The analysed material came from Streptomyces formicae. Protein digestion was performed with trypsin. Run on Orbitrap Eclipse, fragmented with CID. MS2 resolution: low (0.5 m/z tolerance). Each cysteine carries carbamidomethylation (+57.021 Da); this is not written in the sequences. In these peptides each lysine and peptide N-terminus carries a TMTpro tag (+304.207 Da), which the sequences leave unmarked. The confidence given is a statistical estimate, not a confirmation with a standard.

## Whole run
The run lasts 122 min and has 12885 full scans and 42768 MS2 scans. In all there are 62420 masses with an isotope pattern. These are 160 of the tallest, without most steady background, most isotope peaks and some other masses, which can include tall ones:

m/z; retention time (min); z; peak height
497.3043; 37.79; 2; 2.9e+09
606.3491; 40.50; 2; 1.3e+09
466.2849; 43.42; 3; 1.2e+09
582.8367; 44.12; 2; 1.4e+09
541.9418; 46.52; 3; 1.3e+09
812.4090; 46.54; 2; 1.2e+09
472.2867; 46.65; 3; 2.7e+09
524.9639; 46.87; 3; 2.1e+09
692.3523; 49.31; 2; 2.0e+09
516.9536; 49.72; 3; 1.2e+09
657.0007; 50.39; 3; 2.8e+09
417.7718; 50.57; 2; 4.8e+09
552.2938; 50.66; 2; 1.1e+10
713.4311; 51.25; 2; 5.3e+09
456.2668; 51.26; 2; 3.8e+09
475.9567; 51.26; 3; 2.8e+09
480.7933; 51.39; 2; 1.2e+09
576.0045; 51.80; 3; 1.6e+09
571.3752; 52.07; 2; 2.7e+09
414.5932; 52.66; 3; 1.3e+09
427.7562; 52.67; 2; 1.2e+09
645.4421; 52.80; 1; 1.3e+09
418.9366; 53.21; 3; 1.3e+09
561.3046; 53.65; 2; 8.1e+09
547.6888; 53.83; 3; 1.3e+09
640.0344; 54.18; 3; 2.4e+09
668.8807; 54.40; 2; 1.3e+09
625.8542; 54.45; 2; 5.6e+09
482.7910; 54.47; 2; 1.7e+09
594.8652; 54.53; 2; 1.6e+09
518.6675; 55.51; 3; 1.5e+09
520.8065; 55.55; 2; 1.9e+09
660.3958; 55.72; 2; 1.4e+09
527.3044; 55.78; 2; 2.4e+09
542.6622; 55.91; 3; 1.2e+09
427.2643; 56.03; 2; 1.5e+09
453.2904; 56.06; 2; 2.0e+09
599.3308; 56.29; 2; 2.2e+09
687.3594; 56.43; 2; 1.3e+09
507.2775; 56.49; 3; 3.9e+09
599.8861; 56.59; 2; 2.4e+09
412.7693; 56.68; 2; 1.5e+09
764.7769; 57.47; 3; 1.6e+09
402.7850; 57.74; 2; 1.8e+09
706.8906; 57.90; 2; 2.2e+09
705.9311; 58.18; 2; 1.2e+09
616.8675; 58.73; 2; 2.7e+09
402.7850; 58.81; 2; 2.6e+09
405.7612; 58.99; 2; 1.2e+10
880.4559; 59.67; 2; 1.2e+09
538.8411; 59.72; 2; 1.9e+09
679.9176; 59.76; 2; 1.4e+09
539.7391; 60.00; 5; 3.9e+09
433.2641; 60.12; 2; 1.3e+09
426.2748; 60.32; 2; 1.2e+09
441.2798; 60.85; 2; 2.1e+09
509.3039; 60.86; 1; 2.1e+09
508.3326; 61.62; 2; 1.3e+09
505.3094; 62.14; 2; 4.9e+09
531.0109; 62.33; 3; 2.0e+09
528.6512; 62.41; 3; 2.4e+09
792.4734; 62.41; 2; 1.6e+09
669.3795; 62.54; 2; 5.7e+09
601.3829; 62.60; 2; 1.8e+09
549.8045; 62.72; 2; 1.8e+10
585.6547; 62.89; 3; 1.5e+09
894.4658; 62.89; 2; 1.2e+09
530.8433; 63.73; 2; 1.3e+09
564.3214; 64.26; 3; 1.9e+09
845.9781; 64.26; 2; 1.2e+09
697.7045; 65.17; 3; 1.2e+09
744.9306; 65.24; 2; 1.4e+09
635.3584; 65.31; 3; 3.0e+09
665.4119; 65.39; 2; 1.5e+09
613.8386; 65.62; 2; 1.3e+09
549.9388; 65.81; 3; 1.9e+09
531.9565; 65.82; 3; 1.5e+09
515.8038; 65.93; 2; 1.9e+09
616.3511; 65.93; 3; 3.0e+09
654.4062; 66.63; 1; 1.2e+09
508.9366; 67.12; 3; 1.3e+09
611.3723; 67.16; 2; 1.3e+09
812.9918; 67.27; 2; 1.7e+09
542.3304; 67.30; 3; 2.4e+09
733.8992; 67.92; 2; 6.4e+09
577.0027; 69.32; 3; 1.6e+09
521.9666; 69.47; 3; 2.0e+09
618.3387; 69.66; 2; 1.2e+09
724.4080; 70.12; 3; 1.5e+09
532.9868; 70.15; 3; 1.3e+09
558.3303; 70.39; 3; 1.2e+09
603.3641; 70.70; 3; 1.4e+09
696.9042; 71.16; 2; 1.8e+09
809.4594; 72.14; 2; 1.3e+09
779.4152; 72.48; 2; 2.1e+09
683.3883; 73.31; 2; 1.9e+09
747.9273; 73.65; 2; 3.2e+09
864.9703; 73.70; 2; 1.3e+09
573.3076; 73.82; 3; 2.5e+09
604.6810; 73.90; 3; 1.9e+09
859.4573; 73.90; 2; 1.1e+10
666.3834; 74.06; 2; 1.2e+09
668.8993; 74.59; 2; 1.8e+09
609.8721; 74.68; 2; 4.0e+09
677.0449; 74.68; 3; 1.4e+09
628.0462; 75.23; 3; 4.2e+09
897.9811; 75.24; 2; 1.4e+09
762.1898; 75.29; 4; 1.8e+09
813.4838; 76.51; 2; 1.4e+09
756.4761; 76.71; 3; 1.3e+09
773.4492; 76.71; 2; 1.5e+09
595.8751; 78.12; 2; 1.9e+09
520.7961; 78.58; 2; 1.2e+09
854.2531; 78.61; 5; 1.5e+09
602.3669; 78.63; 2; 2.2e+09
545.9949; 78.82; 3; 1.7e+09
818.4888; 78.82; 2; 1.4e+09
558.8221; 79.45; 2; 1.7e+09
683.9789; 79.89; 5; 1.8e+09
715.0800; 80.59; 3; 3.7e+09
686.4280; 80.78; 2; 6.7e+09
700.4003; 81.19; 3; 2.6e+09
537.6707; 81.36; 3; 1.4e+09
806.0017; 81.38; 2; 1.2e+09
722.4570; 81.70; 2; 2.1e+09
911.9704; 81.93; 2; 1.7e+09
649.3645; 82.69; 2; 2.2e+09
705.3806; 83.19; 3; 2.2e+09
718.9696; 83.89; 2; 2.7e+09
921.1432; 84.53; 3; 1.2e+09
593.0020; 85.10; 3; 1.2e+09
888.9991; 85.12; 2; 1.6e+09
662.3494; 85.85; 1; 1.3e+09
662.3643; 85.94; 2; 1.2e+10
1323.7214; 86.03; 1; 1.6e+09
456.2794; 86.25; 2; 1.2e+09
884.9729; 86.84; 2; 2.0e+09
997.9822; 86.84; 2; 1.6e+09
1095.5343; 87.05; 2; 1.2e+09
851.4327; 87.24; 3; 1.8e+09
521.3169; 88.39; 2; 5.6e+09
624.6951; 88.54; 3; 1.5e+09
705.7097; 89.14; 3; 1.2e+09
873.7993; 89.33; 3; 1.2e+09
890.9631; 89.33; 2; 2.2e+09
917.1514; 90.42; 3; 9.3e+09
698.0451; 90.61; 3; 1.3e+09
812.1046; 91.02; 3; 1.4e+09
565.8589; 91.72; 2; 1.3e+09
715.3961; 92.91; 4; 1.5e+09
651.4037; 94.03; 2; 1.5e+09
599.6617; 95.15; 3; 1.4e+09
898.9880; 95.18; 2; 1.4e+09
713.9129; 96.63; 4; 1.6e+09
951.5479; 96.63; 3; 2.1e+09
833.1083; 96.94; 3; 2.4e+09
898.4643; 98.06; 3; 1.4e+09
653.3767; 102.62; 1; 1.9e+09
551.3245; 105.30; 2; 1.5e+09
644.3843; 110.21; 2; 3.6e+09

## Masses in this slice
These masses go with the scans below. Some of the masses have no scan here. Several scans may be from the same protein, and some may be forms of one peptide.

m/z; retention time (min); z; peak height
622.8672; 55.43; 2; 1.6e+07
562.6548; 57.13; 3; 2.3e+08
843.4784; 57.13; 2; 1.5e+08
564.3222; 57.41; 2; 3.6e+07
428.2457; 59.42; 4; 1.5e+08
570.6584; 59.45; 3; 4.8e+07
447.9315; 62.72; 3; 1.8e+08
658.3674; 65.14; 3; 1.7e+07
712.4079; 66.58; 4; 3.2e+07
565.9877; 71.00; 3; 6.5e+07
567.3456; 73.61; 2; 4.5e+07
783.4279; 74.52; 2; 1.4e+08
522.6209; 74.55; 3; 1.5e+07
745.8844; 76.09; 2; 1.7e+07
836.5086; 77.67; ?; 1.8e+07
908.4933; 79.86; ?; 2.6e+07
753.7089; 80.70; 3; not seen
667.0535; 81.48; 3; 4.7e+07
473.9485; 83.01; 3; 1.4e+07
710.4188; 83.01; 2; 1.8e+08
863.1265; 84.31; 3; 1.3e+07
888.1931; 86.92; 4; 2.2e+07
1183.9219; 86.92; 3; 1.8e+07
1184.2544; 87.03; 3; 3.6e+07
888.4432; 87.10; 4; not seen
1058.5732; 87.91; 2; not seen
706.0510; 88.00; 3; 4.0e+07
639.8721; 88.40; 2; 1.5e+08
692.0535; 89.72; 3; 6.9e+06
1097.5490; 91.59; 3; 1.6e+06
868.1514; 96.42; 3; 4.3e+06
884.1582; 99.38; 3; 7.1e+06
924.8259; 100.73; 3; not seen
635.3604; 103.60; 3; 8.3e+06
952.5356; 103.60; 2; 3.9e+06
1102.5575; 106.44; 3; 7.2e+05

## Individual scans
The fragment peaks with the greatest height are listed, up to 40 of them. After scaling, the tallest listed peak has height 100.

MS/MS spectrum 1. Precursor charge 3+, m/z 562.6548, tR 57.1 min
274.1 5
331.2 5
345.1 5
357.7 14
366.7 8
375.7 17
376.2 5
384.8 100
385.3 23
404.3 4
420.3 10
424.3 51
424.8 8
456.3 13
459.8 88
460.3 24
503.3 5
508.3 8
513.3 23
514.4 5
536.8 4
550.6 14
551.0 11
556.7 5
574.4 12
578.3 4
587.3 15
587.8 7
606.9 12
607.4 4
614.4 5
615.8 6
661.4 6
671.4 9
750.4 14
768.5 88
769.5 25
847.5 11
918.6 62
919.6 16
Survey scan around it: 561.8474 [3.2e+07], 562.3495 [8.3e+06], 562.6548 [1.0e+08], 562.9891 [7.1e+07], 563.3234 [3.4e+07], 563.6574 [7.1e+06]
Suggested sequence: VVASADAPGTGPIAR
Match confidence: 0.99
Assigned peaks: 366.7 [b5 2+], 375.7 [y8-H2O 2+], 384.8 [y8 2+], 404.3 [b1], 420.3 [y9 2+], 424.3 [b6 2+], 456.3 [y4], 459.8 [b7 2+], 503.3 [b2], 508.3 [b8 2+], 513.3 [y5], 514.4 [y5 isotope], 536.8 [b9 2+], 574.4 [b3], 578.3 [b10-H2O 2+], 587.3 [b10 2+], 606.9 [b11-H2O 2+], 614.4 [y6], 615.8 [b11 2+], 661.4 [b4], 671.4 [y7], 750.4 [y8-H2O], 768.5 [y8], 769.5 [y8 isotope], 847.5 [b6], 918.6 [b7], 919.6 [b7 isotope]

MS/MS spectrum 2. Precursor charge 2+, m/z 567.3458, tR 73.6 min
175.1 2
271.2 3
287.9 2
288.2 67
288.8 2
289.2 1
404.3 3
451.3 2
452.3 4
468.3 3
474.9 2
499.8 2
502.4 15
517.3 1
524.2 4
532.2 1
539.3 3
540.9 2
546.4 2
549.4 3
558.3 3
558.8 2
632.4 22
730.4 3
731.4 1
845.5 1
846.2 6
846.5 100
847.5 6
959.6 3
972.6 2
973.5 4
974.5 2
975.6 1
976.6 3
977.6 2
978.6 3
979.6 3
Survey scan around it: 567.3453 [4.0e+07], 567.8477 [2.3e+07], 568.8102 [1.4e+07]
Suggested sequence: VLDVDLR
Match confidence: 0.99
Assigned peaks: 175.1 [y1], 271.2 [y2-NH3], 288.2 [y2], 404.3 [b1], 502.4 [y4], 558.3 [p-H2O 2+], 632.4 [b3], 730.4 [y6], 846.5 [b5], 847.5 [b5 isotope], 959.6 [b6]

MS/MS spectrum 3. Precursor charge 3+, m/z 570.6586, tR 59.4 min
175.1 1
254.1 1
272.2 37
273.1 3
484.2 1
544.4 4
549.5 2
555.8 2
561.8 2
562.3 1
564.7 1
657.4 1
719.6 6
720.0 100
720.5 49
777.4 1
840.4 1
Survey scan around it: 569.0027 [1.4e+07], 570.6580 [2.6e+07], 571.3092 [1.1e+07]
Suggested sequence: AHVLDVDLRDPR
Match confidence: 0.90
Assigned peaks: 272.2 [y2], 720.0 [b10 2+]

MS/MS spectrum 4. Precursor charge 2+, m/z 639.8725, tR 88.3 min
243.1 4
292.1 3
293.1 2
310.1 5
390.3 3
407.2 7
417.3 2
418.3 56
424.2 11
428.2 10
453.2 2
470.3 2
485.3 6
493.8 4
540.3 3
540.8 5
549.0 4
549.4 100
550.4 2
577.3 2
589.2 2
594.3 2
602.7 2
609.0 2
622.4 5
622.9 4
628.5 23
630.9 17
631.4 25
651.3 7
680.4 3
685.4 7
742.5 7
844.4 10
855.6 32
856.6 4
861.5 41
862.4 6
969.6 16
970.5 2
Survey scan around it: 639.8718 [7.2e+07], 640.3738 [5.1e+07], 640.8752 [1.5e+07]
Suggested sequence: LPLGGLNQY
Match confidence: 0.99
Assigned peaks: 292.1 [y2-H2O], 310.1 [y2], 390.3 [a1], 407.2 [y3-NH3], 418.3 [b1], 424.2 [y3], 577.3 [y5-NH3], 594.3 [y5], 628.5 [b3], 630.9 [p-H2O 2+], 651.3 [y6], 685.4 [b4], 742.5 [b5], 844.4 [y8-NH3], 855.6 [b6], 856.6 [b6 isotope], 861.5 [y8], 862.4 [y8 isotope], 969.6 [b7], 970.5 [b7 isotope]

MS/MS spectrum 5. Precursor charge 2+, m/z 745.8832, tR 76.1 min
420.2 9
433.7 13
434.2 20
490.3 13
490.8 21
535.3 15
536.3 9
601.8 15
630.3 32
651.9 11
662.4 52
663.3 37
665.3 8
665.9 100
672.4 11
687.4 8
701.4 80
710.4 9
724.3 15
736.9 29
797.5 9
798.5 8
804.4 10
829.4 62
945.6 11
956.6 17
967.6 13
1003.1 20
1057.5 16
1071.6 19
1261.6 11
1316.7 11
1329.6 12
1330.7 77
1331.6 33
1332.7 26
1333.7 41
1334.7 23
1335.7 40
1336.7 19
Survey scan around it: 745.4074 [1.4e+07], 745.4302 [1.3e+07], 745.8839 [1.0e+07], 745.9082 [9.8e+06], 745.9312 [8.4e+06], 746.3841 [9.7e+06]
Suggested sequence: ELDAAYWYR
Match confidence: 0.99
Assigned peaks: 434.2 [b1], 662.4 [b3], 687.4 [y4], 736.9 [p-H2O 2+], 804.4 [b5], 829.4 [y6], 967.6 [b6], 1057.5 [y8], 1316.7 [b8]

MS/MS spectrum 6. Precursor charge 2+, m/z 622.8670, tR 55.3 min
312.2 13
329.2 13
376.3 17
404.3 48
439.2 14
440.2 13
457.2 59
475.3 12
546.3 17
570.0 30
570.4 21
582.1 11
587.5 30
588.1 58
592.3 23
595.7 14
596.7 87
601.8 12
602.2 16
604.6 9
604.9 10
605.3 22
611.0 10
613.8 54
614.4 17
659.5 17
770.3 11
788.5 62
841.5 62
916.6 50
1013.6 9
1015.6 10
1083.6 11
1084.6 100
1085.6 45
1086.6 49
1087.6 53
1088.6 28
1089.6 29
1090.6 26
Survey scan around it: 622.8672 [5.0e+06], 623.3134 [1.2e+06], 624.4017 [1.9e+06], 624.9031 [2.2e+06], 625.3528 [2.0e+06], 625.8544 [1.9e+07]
Suggested sequence: VAALEQPGR
Match confidence: 0.99
Assigned peaks: 312.2 [y3-NH3], 329.2 [y3], 376.3 [a1], 404.3 [b1], 439.2 [y4-H2O], 457.2 [y4], 475.3 [b2], 546.3 [b3], 613.8 [p-H2O 2+], 659.5 [b4], 788.5 [b5], 841.5 [y8], 916.6 [b6], 1013.6 [b7]

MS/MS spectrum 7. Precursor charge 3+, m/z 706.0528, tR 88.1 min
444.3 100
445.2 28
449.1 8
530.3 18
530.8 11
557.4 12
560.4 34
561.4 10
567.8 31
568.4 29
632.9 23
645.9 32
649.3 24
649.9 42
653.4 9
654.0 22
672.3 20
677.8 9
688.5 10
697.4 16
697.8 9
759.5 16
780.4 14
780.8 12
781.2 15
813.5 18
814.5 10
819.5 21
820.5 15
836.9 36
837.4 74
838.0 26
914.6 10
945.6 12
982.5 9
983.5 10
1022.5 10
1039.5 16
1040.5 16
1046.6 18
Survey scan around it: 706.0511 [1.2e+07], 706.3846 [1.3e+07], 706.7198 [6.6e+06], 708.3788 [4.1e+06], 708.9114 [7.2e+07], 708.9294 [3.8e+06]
Suggested sequence: AIAPGVTYGYFDIPTAR
Match confidence: 0.99
Assigned peaks: 444.3 [y4], 445.2 [y4 isotope], 530.3 [b8-H2O 2+], 557.4 [y5], 560.4 [b3], 561.4 [b3 isotope], 567.8 [b9 2+], 649.3 [b10 2+], 672.3 [y6], 780.4 [b12 2+], 813.5 [b6], 819.5 [y7], 837.4 [b13 2+], 914.6 [b7], 982.5 [y8], 1022.5 [y9-NH3], 1039.5 [y9]

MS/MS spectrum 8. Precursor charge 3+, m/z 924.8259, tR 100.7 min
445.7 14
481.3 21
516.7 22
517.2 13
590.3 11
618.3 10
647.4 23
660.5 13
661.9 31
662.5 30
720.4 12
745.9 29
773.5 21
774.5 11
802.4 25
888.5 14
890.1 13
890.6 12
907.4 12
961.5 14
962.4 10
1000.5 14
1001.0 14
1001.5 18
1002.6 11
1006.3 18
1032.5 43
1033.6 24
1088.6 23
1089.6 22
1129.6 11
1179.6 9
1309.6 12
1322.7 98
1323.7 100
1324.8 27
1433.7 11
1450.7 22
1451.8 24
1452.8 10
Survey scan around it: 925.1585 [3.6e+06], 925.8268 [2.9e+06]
Suggested sequence: LGGDWGAAFGTLPHSLDLASVVER
Match confidence: 0.90
Assigned peaks: 445.7 [b6 2+], 481.3 [b7 2+], 590.3 [b9 2+], 647.4 [b4], 660.5 [y6], 661.9 [y12 2+], 773.5 [y7], 888.5 [y8], 890.6 [b6], 961.5 [b7], 962.4 [b7 isotope], 1000.5 [b17 2+], 1001.5 [y9], 1002.6 [y9 isotope], 1032.5 [b8], 1033.6 [b8 isotope], 1088.6 [y10], 1179.6 [b9], 1309.6 [a11], 1322.7 [y12], 1323.7 [y12 isotope], 1450.7 [b12], 1451.8 [b12 isotope]

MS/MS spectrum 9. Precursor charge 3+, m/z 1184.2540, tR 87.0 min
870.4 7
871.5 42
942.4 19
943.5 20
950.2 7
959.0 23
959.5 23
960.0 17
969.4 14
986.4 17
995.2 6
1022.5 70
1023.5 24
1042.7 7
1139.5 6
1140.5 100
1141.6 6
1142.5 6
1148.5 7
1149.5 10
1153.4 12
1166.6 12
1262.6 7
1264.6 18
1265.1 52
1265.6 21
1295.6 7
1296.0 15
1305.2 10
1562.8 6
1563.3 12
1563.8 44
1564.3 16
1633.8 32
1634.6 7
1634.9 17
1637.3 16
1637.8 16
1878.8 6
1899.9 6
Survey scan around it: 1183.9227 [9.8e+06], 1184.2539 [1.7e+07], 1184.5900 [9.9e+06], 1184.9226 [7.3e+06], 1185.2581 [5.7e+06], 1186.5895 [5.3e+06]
Suggested sequence: DTECLVPQDSLAPGGSGAYGGATVPHAVIFTTG at M+1
Match confidence: 0.60
Assigned peaks: 942.4 [y9], 950.2 [y21-H2O 2+], 959.5 [y21 2+], 986.4 [b17-H2O 2+ or b17-NH3 2+], 1022.5 [b6], 1023.5 [b6 isotope], 1140.5 [b20 2+], 1264.6 [y27 2+], 1295.6 [b24-H2O 2+], 1562.8 [b11], 1563.8 [b29 2+], 1633.8 [b12], 1637.3 [b30 2+]

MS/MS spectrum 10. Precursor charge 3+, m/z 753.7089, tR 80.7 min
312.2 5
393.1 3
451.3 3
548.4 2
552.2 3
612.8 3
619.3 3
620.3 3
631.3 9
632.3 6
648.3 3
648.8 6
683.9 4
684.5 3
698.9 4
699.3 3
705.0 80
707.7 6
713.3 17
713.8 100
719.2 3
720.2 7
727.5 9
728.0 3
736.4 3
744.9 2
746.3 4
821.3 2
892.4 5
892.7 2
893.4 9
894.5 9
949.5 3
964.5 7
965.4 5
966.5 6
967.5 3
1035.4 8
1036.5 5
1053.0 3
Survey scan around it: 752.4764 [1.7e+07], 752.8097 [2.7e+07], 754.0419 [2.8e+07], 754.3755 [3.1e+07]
Suggested sequence: unassigned

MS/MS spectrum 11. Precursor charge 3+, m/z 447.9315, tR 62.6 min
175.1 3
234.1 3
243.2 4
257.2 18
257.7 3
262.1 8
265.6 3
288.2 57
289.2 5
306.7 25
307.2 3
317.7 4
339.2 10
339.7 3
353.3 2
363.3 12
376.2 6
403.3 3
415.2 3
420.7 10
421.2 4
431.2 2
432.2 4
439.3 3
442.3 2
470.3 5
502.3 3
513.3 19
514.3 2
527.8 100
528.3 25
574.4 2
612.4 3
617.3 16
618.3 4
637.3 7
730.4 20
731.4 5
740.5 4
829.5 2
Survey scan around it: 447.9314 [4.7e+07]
Relative to scan 2, this peptide measures about 208.10 Da heavier. The peaks in common include that scan's y1, y2, y4 and y6. Shifted by that mass: that scan's b1 to 612.4 (b3 here).
Suggested sequence: AHVLDVDLR
Match confidence: 0.99
Assigned peaks: 175.1 [y1], 257.2 [b2 2+], 288.2 [y2], 306.7 [b3 2+], 363.3 [b4 2+], 376.2 [b1], 403.3 [y3], 415.2 [y7 2+], 420.7 [b5 2+], 470.3 [b6 2+], 502.3 [y4], 513.3 [b2], 514.3 [b2 isotope], 527.8 [b7 2+], 612.4 [b3], 617.3 [y5], 618.3 [y5 isotope], 730.4 [y6], 731.4 [y6 isotope], 829.5 [y7]

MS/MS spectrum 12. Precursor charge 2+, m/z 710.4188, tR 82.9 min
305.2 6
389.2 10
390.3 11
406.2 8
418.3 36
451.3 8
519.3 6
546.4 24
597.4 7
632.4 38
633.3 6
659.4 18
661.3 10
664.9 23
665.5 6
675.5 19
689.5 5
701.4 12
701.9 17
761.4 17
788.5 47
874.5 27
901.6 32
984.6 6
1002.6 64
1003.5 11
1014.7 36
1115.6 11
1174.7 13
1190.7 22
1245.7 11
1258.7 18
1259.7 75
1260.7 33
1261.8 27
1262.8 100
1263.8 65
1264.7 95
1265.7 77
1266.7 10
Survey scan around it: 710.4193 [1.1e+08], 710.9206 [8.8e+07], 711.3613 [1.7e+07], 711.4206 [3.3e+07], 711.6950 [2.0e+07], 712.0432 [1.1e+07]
Suggested sequence: LQLELICAR
Match confidence: 0.99
Assigned peaks: 389.2 [y3-NH3], 390.3 [a1], 406.2 [y3], 418.3 [b1], 519.3 [y4], 546.4 [b2], 632.4 [y5], 633.3 [y5 isotope], 659.4 [b3], 701.4 [p-H2O 2+], 761.4 [y6], 788.5 [b4], 874.5 [y7], 901.6 [b5], 984.6 [y8-H2O], 1002.6 [y8], 1003.5 [y8 isotope], 1014.7 [b6], 1174.7 [b7], 1245.7 [b8]

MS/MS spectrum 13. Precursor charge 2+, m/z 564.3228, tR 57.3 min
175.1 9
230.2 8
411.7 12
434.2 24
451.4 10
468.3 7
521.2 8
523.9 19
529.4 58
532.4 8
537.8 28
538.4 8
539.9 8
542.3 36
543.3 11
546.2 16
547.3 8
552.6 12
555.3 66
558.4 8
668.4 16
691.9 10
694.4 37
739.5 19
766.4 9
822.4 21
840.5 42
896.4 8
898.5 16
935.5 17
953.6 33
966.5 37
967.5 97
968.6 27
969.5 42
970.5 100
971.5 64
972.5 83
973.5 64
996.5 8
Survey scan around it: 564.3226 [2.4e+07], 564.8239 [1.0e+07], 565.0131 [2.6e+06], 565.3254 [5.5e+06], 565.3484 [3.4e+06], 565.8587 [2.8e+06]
Suggested sequence: ESFATIR
Match confidence: 0.99
Assigned peaks: 175.1 [y1], 434.2 [b1], 521.2 [b2], 555.3 [p-H2O 2+], 668.4 [b3], 694.4 [y6], 739.5 [b4], 840.5 [b5], 935.5 [b6-H2O], 953.6 [b6]

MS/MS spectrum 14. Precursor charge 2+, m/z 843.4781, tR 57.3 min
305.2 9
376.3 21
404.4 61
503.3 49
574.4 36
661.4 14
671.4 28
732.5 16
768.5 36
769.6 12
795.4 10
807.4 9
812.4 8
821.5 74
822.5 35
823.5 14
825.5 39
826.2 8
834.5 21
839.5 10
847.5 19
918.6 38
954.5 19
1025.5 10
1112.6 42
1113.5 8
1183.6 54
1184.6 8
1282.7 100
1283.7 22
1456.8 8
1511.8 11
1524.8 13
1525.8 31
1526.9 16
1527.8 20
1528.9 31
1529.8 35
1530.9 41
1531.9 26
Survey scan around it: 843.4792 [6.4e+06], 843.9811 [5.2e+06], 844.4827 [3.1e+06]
Same neutral mass as scan 1, in a different charge state and at about the same time. The peaks in common include scan 1's b1, b2, b3, b4, b6, b7, y7 and y8.
Suggested sequence: VVASADAPGTGPIAR
Match confidence: 0.99
Assigned peaks: 376.3 [a1], 404.4 [b1], 503.3 [b2], 574.4 [b3], 661.4 [b4], 671.4 [y7], 732.5 [b5], 768.5 [y8], 769.6 [y8 isotope], 834.5 [p-H2O 2+], 839.5 [y9], 847.5 [b6], 918.6 [b7], 954.5 [y10], 1025.5 [y11], 1112.6 [y12], 1113.5 [y12 isotope], 1183.6 [y13], 1184.6 [y13 isotope], 1282.7 [y14], 1283.7 [y14 isotope], 1511.8 [b14]

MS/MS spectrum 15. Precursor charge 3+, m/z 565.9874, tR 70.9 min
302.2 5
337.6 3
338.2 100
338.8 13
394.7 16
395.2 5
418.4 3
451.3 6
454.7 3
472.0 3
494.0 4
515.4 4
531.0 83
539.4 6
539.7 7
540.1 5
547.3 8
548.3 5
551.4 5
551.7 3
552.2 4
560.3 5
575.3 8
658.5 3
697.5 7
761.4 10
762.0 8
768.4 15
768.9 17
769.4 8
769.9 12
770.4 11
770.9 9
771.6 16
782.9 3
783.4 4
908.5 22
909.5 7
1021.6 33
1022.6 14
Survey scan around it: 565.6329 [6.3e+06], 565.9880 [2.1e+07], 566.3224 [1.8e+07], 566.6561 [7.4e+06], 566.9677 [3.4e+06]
Suggested sequence: RVDLPTYPFQR
Match confidence: 0.99
Assigned peaks: 338.2 [b3 2+], 394.7 [b4 2+], 454.7 [y7 2+], 494.0 [b6 2+], 547.3 [y4], 575.3 [b7 2+], 658.5 [b3-NH3], 697.5 [b9 2+], 761.4 [b10 2+], 770.4 [b4-H2O], 771.6 [b4-NH3], 908.5 [y7], 909.5 [y7 isotope], 1021.6 [y8], 1022.6 [y8 isotope]

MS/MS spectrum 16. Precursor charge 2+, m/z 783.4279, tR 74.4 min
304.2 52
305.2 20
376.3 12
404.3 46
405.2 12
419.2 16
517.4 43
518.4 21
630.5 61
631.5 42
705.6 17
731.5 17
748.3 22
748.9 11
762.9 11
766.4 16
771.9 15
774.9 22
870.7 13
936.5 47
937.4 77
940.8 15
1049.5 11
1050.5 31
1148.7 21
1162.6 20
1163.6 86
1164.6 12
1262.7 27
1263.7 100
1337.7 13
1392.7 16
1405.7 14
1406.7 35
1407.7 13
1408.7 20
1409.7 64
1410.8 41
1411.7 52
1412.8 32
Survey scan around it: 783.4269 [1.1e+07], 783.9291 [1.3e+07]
Suggested sequence: VLLPAAYDDER
Match confidence: 0.99
Assigned peaks: 304.2 [y2], 376.3 [a1], 404.3 [b1], 405.2 [b1 isotope], 419.2 [y3], 517.4 [b2], 630.5 [b3], 936.5 [y8], 1049.5 [y9], 1162.6 [y10], 1262.7 [b9]

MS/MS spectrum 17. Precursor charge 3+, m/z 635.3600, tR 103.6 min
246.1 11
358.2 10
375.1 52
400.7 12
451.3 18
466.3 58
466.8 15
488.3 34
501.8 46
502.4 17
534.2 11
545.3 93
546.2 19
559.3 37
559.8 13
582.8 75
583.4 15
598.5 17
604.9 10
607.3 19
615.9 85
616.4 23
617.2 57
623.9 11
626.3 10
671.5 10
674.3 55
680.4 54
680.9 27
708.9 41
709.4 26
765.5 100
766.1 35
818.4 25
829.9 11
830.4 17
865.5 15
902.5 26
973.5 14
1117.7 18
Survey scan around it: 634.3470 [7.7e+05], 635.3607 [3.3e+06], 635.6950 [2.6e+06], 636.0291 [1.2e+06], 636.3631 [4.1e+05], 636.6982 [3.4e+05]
Suggested sequence: GLLTELADLEGIEAR
Match confidence: 0.99
Assigned peaks: 246.1 [y2], 358.2 [y3-NH3], 375.1 [y3], 466.3 [b6 2+], 488.3 [y4], 501.8 [b7 2+], 545.3 [y5], 546.2 [y5 isotope], 559.3 [b8 2+], 615.9 [b9 2+], 671.5 [b4-H2O or b10-H2O 2+], 674.3 [y6], 680.4 [b10 2+], 708.9 [b11 2+], 765.5 [b12 2+], 818.4 [b5], 830.4 [b13 2+], 865.5 [b14 2+], 902.5 [y8], 973.5 [y9], 1117.7 [b8]

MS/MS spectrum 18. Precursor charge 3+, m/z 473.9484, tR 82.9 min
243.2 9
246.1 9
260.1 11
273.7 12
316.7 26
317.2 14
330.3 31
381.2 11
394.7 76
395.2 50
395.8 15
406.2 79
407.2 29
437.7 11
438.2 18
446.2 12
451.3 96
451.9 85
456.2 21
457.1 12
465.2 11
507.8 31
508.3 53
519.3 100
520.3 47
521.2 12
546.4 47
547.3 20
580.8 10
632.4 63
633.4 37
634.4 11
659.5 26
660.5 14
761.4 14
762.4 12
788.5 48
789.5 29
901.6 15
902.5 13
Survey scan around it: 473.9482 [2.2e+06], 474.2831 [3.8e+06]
The same neutral mass as scan 12, at another charge and at about the same time. The peaks in common include scan 12's b2, b3, b4, b5, y3, y4, y5 and y6.
Suggested sequence: LQLELICAR
Match confidence: 0.99
Assigned peaks: 246.1 [y2], 260.1 [y4 2+], 316.7 [y5 2+], 381.2 [y6 2+], 394.7 [b4 2+], 406.2 [y3], 407.2 [y3 isotope], 438.2 [y7 2+], 451.3 [b5 2+], 508.3 [b6 2+], 519.3 [y4], 546.4 [b2], 547.3 [b2 isotope], 632.4 [y5], 659.5 [b3], 660.5 [b3 isotope], 761.4 [y6], 788.5 [b4], 789.5 [b4 isotope], 901.6 [b5]

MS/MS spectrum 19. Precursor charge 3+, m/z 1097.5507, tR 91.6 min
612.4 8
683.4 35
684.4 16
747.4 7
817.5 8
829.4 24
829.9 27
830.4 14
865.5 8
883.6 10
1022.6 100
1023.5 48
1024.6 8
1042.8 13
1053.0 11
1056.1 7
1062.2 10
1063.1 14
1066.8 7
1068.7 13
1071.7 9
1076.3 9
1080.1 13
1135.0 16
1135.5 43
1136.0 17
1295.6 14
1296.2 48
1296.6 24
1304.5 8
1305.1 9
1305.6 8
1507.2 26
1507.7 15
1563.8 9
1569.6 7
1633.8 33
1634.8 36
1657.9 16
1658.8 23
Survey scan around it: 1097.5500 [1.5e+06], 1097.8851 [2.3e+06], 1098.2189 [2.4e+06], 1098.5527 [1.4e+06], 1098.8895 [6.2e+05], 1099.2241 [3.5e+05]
Suggested sequence: DTECLVPQDSLAPGGSGAYGGATVPHAVIF
Match confidence: 0.60
Assigned peaks: 683.4 [y6], 684.4 [y6 isotope], 817.5 [b12 2+], 829.9 [y18 2+], 883.6 [y8], 1022.6 [b6 or y22 2+], 1068.7 [y11], 1135.5 [y24 2+], 1295.6 [b24-H2O 2+], 1305.1 [b24 2+], 1507.2 [b28 2+], 1563.8 [b29 2+], 1633.8 [b12], 1634.8 [b12 isotope], 1657.9 [y18]

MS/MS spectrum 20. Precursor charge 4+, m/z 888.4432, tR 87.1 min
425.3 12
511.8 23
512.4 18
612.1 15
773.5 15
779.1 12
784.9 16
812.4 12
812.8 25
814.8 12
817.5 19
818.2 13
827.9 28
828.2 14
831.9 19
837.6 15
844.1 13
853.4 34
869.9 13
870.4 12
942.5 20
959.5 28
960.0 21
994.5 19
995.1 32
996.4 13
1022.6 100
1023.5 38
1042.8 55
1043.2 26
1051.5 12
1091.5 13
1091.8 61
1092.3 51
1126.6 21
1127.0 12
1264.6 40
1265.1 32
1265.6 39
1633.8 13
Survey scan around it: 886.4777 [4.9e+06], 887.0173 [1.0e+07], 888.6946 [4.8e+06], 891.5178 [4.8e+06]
Suggested sequence: DTECLVPQDSLAPGGSGAYGGATVPHAVIFTTG at M+1
Match confidence: 0.60
Assigned peaks: 425.3 [y4], 511.8 [b6 2+], 817.5 [b12 2+], 853.4 [y18 2+], 942.5 [y9], 959.5 [y21 2+], 994.5 [y22 2+ or a6], 1022.6 [b6], 1023.5 [b6 isotope], 1091.5 [a7], 1264.6 [y27 2+], 1633.8 [b12]

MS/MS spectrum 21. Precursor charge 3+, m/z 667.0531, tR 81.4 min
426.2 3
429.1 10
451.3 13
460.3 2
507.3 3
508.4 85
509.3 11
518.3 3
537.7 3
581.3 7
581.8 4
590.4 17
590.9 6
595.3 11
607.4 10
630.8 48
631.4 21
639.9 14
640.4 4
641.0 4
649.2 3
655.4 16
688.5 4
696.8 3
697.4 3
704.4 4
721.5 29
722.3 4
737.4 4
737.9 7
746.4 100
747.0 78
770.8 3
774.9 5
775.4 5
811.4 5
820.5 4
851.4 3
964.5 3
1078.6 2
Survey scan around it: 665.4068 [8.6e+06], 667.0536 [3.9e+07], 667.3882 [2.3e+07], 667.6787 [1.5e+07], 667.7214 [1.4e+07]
Suggested sequence: AAFDAALNTVNVGK
Match confidence: 0.99
Assigned peaks: 451.3 [y1], 508.4 [y2], 509.3 [y2 isotope], 518.3 [y7 2+], 581.3 [b9-H2O 2+], 590.4 [b9 2+ or y3-NH3], 607.4 [y3], 630.8 [b10-H2O 2+], 639.9 [b10 2+], 696.8 [b11 2+], 704.4 [y4-NH3], 721.5 [y4], 722.3 [y4 isotope], 737.4 [b12-H2O 2+], 746.4 [b12 2+], 774.9 [b13 2+], 820.5 [y5], 851.4 [b6], 964.5 [b7], 1078.6 [b8]

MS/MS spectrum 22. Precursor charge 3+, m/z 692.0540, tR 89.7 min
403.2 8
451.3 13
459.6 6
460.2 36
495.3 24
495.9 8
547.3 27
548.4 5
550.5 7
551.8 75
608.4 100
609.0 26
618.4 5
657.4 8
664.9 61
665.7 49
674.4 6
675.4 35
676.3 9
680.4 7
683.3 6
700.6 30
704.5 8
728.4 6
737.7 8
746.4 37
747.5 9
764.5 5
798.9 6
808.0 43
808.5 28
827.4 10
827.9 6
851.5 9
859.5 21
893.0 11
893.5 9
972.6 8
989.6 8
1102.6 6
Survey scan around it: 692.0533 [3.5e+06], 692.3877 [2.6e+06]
Suggested sequence: LAAGDADALLLAQSGLDR
Match confidence: 0.90
Assigned peaks: 403.2 [y3], 460.2 [y4], 495.3 [b8 2+], 547.3 [y5], 548.4 [y5 isotope], 551.8 [b9 2+], 608.4 [b10 2+], 657.4 [y6-H2O], 664.9 [b11 2+], 675.4 [y6], 676.3 [y6 isotope], 700.6 [b12 2+], 704.5 [a5], 728.4 [y7-H2O], 746.4 [y7], 747.5 [y7 isotope], 764.5 [b13 2+], 798.9 [b14-H2O 2+], 808.0 [b14 2+], 827.4 [b15-H2O 2+], 859.5 [y8], 893.0 [b16 2+], 972.6 [y9], 989.6 [b8], 1102.6 [b9]

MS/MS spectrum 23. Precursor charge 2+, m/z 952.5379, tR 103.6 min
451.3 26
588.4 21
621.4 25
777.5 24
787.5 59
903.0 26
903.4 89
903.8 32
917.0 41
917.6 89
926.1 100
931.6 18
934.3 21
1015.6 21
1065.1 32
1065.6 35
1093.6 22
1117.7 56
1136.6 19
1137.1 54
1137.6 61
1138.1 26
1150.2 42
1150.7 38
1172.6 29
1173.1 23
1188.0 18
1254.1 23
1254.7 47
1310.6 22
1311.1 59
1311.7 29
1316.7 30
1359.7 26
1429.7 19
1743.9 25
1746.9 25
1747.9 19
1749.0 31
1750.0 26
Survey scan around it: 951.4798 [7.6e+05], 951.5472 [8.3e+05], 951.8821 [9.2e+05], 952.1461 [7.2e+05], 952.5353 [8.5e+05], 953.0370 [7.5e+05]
Suggested sequence: GLLTELADLEGIEAR
Match confidence: 0.90
Assigned peaks: 588.4 [b3], 787.5 [y7], 931.6 [b6], 1117.7 [b8], 1316.7 [y12], 1359.7 [b10], 1429.7 [y13]

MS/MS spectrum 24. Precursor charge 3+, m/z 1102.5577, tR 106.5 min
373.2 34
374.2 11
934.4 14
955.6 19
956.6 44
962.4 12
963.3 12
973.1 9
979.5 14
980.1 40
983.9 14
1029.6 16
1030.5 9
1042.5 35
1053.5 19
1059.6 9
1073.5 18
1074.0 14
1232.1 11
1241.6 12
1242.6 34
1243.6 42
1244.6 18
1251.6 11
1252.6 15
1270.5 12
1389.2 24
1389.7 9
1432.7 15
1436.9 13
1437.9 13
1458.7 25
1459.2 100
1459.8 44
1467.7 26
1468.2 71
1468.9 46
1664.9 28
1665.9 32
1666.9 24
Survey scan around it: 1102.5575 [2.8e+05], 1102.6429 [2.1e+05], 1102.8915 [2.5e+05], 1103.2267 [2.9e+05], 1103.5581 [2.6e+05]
Suggested sequence: TLVADGIDTFVEVGPGGALCALGQESAPDAA
Match confidence: 0.60
Assigned peaks: 373.2 [y4], 374.2 [y4 isotope], 956.6 [b7-H2O], 1029.6 [y11], 1030.5 [y11 isotope], 1436.9 [b11], 1437.9 [b11 isotope], 1458.7 [b27-H2O 2+ or b27-NH3 2+], 1467.7 [b27 2+], 1664.9 [b13], 1665.9 [b13 isotope]

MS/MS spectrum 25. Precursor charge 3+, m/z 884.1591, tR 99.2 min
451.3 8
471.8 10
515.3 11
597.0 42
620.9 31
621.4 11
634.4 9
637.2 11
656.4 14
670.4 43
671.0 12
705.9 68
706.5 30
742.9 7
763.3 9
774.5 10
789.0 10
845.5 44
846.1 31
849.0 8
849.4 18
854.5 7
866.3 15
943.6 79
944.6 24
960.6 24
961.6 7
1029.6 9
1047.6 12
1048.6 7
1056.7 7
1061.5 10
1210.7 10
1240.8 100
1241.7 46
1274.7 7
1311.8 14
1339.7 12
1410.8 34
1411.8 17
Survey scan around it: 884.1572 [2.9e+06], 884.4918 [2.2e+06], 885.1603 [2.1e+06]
Suggested sequence: QVLESVSYEAPSIPIVSTLTGR
Match confidence: 0.90
Assigned peaks: 515.3 [b2-NH3], 620.9 [y12 2+], 634.4 [y6], 656.4 [y13 2+], 670.4 [b9 2+], 705.9 [b10 2+], 774.5 [b4], 789.0 [b12-H2O 2+], 845.5 [b13-H2O 2+], 846.1 [y16 2+], 854.5 [b13 2+], 943.6 [y9], 944.6 [y9 isotope], 960.6 [b6], 961.6 [b6 isotope], 1029.6 [b7-H2O], 1047.6 [b7], 1048.6 [b7 isotope], 1056.7 [y10], 1210.7 [b8], 1240.8 [y12], 1241.7 [y12 isotope], 1311.8 [y13], 1339.7 [b9], 1410.8 [b10], 1411.8 [b10 isotope]

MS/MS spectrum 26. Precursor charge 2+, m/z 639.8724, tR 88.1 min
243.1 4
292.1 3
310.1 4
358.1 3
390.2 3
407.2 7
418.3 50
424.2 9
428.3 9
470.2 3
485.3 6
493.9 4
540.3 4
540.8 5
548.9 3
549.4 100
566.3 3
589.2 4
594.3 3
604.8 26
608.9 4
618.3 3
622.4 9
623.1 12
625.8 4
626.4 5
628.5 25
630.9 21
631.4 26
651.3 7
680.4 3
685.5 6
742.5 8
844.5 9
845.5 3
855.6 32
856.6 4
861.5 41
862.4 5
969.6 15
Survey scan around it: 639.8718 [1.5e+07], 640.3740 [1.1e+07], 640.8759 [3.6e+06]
The same precursor as scan 4 and at about the same time. Recurring here: that scan's b5, b6, b7, y2, y3, y5, y6 and y8.
Suggested sequence: LPLGGLNQY
Match confidence: 0.99
Assigned peaks: 292.1 [y2-H2O], 310.1 [y2], 390.2 [a1], 407.2 [y3-NH3], 418.3 [b1], 424.2 [y3], 594.3 [y5], 628.5 [b3], 630.9 [p-H2O 2+], 651.3 [y6], 685.5 [b4], 742.5 [b5], 844.5 [y8-NH3], 845.5 [y8-NH3 isotope], 855.6 [b6], 856.6 [b6 isotope], 861.5 [y8], 862.4 [y8 isotope], 969.6 [b7]

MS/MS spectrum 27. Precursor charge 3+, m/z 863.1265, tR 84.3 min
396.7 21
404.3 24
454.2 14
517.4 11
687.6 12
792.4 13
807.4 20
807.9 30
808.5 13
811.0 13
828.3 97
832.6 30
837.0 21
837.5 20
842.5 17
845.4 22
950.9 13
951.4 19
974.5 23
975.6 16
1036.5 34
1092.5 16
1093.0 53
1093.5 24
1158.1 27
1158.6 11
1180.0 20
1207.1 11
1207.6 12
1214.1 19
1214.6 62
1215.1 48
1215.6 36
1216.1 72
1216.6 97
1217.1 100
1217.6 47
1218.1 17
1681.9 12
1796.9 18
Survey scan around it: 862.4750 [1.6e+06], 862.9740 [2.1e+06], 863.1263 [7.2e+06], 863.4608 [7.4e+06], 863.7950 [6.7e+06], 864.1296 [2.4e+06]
Suggested sequence: VLGIGDDYWIEDDQGRK
Match confidence: 0.90
Assigned peaks: 396.7 [y4 2+], 404.3 [b1], 454.2 [y5 2+], 517.4 [b2], 687.6 [b4], 792.4 [y4], 807.9 [y10 2+], 951.4 [y13 2+], 974.5 [b7], 975.6 [b7 isotope], 1036.5 [y15 2+], 1093.0 [y16 2+]

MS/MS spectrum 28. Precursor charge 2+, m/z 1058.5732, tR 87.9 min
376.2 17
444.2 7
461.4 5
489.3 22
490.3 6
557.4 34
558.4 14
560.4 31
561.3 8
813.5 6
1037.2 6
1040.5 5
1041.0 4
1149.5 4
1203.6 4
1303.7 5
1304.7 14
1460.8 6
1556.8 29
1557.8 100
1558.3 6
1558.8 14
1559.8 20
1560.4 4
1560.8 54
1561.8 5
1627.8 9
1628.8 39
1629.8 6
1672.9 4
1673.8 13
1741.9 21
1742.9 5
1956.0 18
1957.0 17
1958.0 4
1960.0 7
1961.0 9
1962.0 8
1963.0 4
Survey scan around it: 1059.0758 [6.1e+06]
Same neutral mass as scan 7, at another charge and at about the same time. Recurring here: scan 7's b3, b6, y4 and y5.
Suggested sequence: AIAPGVTYGYFDIPTAR
Match confidence: 0.90
Assigned peaks: 376.2 [b1], 444.2 [y4], 461.4 [a2], 489.3 [b2], 490.3 [b2 isotope], 557.4 [y5], 558.4 [y5 isotope], 560.4 [b3], 561.3 [b3 isotope], 813.5 [b6], 1303.7 [y11], 1556.8 [y14], 1559.8 [b12], 1627.8 [y15], 1672.9 [b13], 1741.9 [a14]

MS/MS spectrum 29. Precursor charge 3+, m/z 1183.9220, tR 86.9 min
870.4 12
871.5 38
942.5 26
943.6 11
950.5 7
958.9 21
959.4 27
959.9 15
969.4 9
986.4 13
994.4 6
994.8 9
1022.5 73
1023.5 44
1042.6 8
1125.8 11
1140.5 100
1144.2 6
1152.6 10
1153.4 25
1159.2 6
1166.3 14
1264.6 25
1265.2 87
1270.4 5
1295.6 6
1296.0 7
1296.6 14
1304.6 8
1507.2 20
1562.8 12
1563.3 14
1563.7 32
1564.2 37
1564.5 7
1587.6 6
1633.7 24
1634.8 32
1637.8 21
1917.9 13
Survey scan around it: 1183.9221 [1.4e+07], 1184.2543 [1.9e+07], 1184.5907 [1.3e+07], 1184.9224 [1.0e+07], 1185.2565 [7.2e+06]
Suggested sequence: DTECLVPQDSLAPGGSGAYGGATVPHAVIFTTG
Match confidence: 0.60
Assigned peaks: 942.5 [y9], 943.6 [y9 isotope], 959.4 [y21 2+], 994.8 [y22 2+ or b17 2+], 1022.5 [b6], 1023.5 [b6 isotope], 1140.5 [b20 2+], 1264.6 [y27 2+], 1270.4 [y13], 1295.6 [b24-H2O 2+], 1304.6 [b24 2+], 1507.2 [b28 2+], 1562.8 [b11], 1563.7 [b29 2+], 1633.7 [b12]

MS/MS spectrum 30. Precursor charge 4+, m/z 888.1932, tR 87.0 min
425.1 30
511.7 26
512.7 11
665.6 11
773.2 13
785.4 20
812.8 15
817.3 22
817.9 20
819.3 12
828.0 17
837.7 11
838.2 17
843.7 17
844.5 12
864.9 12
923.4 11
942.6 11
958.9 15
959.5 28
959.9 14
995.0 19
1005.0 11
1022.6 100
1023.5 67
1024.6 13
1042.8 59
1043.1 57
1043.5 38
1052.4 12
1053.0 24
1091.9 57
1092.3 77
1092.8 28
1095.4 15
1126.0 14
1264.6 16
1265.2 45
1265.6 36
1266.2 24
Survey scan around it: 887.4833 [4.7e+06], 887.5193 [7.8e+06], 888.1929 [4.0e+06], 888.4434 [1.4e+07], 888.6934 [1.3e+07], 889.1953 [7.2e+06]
Suggested sequence: DTECLVPQDSLAPGGSGAYGGATVPHAVIFTTG
Match confidence: 0.60
Assigned peaks: 425.1 [y4], 844.5 [y18-H2O 2+], 923.4 [b5], 942.6 [y9], 959.5 [y21 2+], 995.0 [b17 2+ or y22 2+], 1022.6 [b6], 1023.5 [b6 isotope], 1264.6 [y27 2+]

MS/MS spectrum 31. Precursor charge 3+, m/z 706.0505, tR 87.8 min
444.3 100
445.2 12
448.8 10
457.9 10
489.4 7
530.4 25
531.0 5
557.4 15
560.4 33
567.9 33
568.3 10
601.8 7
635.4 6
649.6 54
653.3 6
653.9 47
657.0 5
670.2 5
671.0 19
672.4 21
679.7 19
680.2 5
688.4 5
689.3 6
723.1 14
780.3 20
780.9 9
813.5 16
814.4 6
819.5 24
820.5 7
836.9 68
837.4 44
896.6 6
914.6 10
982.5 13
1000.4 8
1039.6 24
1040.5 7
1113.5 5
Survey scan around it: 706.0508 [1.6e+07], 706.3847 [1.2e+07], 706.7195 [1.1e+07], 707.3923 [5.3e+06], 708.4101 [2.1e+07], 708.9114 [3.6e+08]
Same neutral mass as scan 28, at another charge and at about the same time. Recurring here: that scan's b2, b3, b6, y4 and y5.
Suggested sequence: AIAPGVTYGYFDIPTAR
Match confidence: 0.99
Assigned peaks: 444.3 [y4], 445.2 [y4 isotope], 457.9 [b7 2+], 489.4 [b2], 530.4 [b8-H2O 2+], 557.4 [y5], 560.4 [b3], 567.9 [b9 2+], 601.8 [y10 2+], 649.6 [b10 2+], 672.4 [y6], 723.1 [b11 2+], 780.3 [b12 2+], 813.5 [b6], 819.5 [y7], 820.5 [y7 isotope], 836.9 [b13 2+], 896.6 [b7-H2O], 914.6 [b7], 982.5 [y8], 1039.6 [y9], 1040.5 [y9 isotope]

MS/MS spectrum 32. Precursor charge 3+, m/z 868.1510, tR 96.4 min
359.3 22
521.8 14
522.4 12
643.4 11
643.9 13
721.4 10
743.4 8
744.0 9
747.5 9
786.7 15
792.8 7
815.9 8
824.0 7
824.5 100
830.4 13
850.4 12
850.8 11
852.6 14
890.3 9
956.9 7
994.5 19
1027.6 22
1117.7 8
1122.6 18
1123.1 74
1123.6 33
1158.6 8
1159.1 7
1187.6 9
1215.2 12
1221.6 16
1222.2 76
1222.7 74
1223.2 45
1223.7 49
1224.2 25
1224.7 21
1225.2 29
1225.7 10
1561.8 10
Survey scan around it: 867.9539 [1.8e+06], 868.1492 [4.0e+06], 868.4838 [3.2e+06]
Suggested sequence: GLSLTLVEAEGADREVLADALR
Match confidence: 0.60
Assigned peaks: 359.3 [y3], 521.8 [y9 2+], 643.4 [y12 2+], 743.4 [y14 2+], 850.4 [b14-H2O 2+ or b14-NH3 2+], 1117.7 [b8], 1123.1 [b19 2+], 1158.6 [b20 2+]

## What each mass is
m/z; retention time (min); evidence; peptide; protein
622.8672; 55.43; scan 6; VAALEQPGR; Malonyl CoA-acyl carrier protein transacylase (A0A291QLL4)
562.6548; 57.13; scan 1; VVASADAPGTGPIAR; Phosphodiester glycosidase domain-containing protein (A0A291Q2S0)
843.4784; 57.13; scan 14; VVASADAPGTGPIAR; Phosphodiester glycosidase domain-containing protein (A0A291Q2S0)
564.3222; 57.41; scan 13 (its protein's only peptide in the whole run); ESFATIR; Cobalt-precorrin-8x methylmutase (A0A291QHB7) (rests on one peptide)
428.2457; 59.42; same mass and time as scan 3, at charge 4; AHVLDVDLRDPR; Phosphodiester glycosidase domain-containing protein (A0A291Q2S0)
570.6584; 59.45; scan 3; AHVLDVDLRDPR; Phosphodiester glycosidase domain-containing protein (A0A291Q2S0)
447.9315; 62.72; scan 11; AHVLDVDLR; Phosphodiester glycosidase domain-containing protein (A0A291Q2S0)
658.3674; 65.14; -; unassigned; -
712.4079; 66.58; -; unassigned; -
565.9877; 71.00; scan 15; RVDLPTYPFQR; Malonyl CoA-acyl carrier protein transacylase (A0A291QLL4)
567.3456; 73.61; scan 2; VLDVDLR; Phosphodiester glycosidase domain-containing protein (A0A291Q2S0)
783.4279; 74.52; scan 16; VLLPAAYDDER; dnaX
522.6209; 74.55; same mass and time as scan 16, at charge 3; VLLPAAYDDER; dnaX
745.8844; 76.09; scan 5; ELDAAYWYR; Malonyl CoA-acyl carrier protein transacylase (A0A291QLL4)
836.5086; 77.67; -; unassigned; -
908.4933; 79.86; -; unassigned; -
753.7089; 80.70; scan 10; unassigned; -
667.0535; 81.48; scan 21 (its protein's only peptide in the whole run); AAFDAALNTVNVGK; Acyl-CoA dehydrogenase (A0A291QN75) (rests on one peptide)
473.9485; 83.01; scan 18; LQLELICAR; dnaX
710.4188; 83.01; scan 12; LQLELICAR; dnaX
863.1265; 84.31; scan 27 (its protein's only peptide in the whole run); VLGIGDDYWIEDDQGRK; Tubby C 2 family protein (A0A291QBS7) (rests on one peptide)
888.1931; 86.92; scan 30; DTECLVPQDSLAPGGSGAYGGATVPHAVIFTTG (uncertain); Secreted protein (A0A291Q1G6), if the peptide is right
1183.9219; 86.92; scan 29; DTECLVPQDSLAPGGSGAYGGATVPHAVIFTTG (uncertain); Secreted protein (A0A291Q1G6), if the peptide is right
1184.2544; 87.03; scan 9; DTECLVPQDSLAPGGSGAYGGATVPHAVIFTTG at M+1 (uncertain); Secreted protein (A0A291Q1G6), if the peptide is right
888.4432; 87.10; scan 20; DTECLVPQDSLAPGGSGAYGGATVPHAVIFTTG at M+1 (uncertain); Secreted protein (A0A291Q1G6), if the peptide is right
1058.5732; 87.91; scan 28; AIAPGVTYGYFDIPTAR; Phosphodiester glycosidase domain-containing protein (A0A291Q2S0)
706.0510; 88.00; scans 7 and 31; AIAPGVTYGYFDIPTAR; Phosphodiester glycosidase domain-containing protein (A0A291Q2S0)
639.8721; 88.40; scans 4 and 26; LPLGGLNQY; Phosphodiester glycosidase domain-containing protein (A0A291Q2S0)
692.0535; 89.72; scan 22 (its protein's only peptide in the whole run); LAAGDADALLLAQSGLDR; hemC (rests on one peptide)
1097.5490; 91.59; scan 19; DTECLVPQDSLAPGGSGAYGGATVPHAVIF (uncertain); Secreted protein (A0A291Q1G6), if the peptide is right
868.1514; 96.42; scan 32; GLSLTLVEAEGADREVLADALR (uncertain); Malonyl CoA-acyl carrier protein transacylase (A0A291QLL4), if the peptide is right
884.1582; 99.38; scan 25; QVLESVSYEAPSIPIVSTLTGR; Malonyl CoA-acyl carrier protein transacylase (A0A291QLL4)
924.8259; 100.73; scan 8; LGGDWGAAFGTLPHSLDLASVVER; Acyl-CoA dehydrogenase (A0A291QII2)
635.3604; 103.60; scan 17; GLLTELADLEGIEAR; Acyl-CoA dehydrogenase (A0A291QII2)
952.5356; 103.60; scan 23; GLLTELADLEGIEAR; Acyl-CoA dehydrogenase (A0A291QII2)
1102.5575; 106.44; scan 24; TLVADGIDTFVEVGPGGALCALGQESAPDAA (uncertain); Malonyl CoA-acyl carrier protein transacylase (A0A291QLL4), if the peptide is right

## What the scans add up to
- Scans 1, 2, 3, 4, 7, 11, 14, 26, 28 and 31: 6 peptides of Phosphodiester glycosidase domain-containing protein (KY5_0768, A0A291Q2S0). These scans cover residues 54-70, 75-86, 198-206 and 254-268 of its 430 residues.
- Scans 5, 6, 15 and 25: 4 peptides of Malonyl CoA-acyl carrier protein transacylase (KY5_7335, A0A291QLL4). These scans cover residues 2284-2305, 2618-2626, 5349-5357 and 5440-5450 of its 6379 residues. Scans 24 and 32 may belong here too.
- Scans 8, 17 and 23: 2 peptides of Acyl-CoA dehydrogenase (KY5_6350c, A0A291QII2). These scans cover residues 468-482 and 516-539 of its 544 residues.
- Scans 12, 16 and 18: 2 peptides of DNA polymerase III subunit gamma/tau (dnaX, A0A291QBS3). These scans cover residues 362-381 of its 750 residues.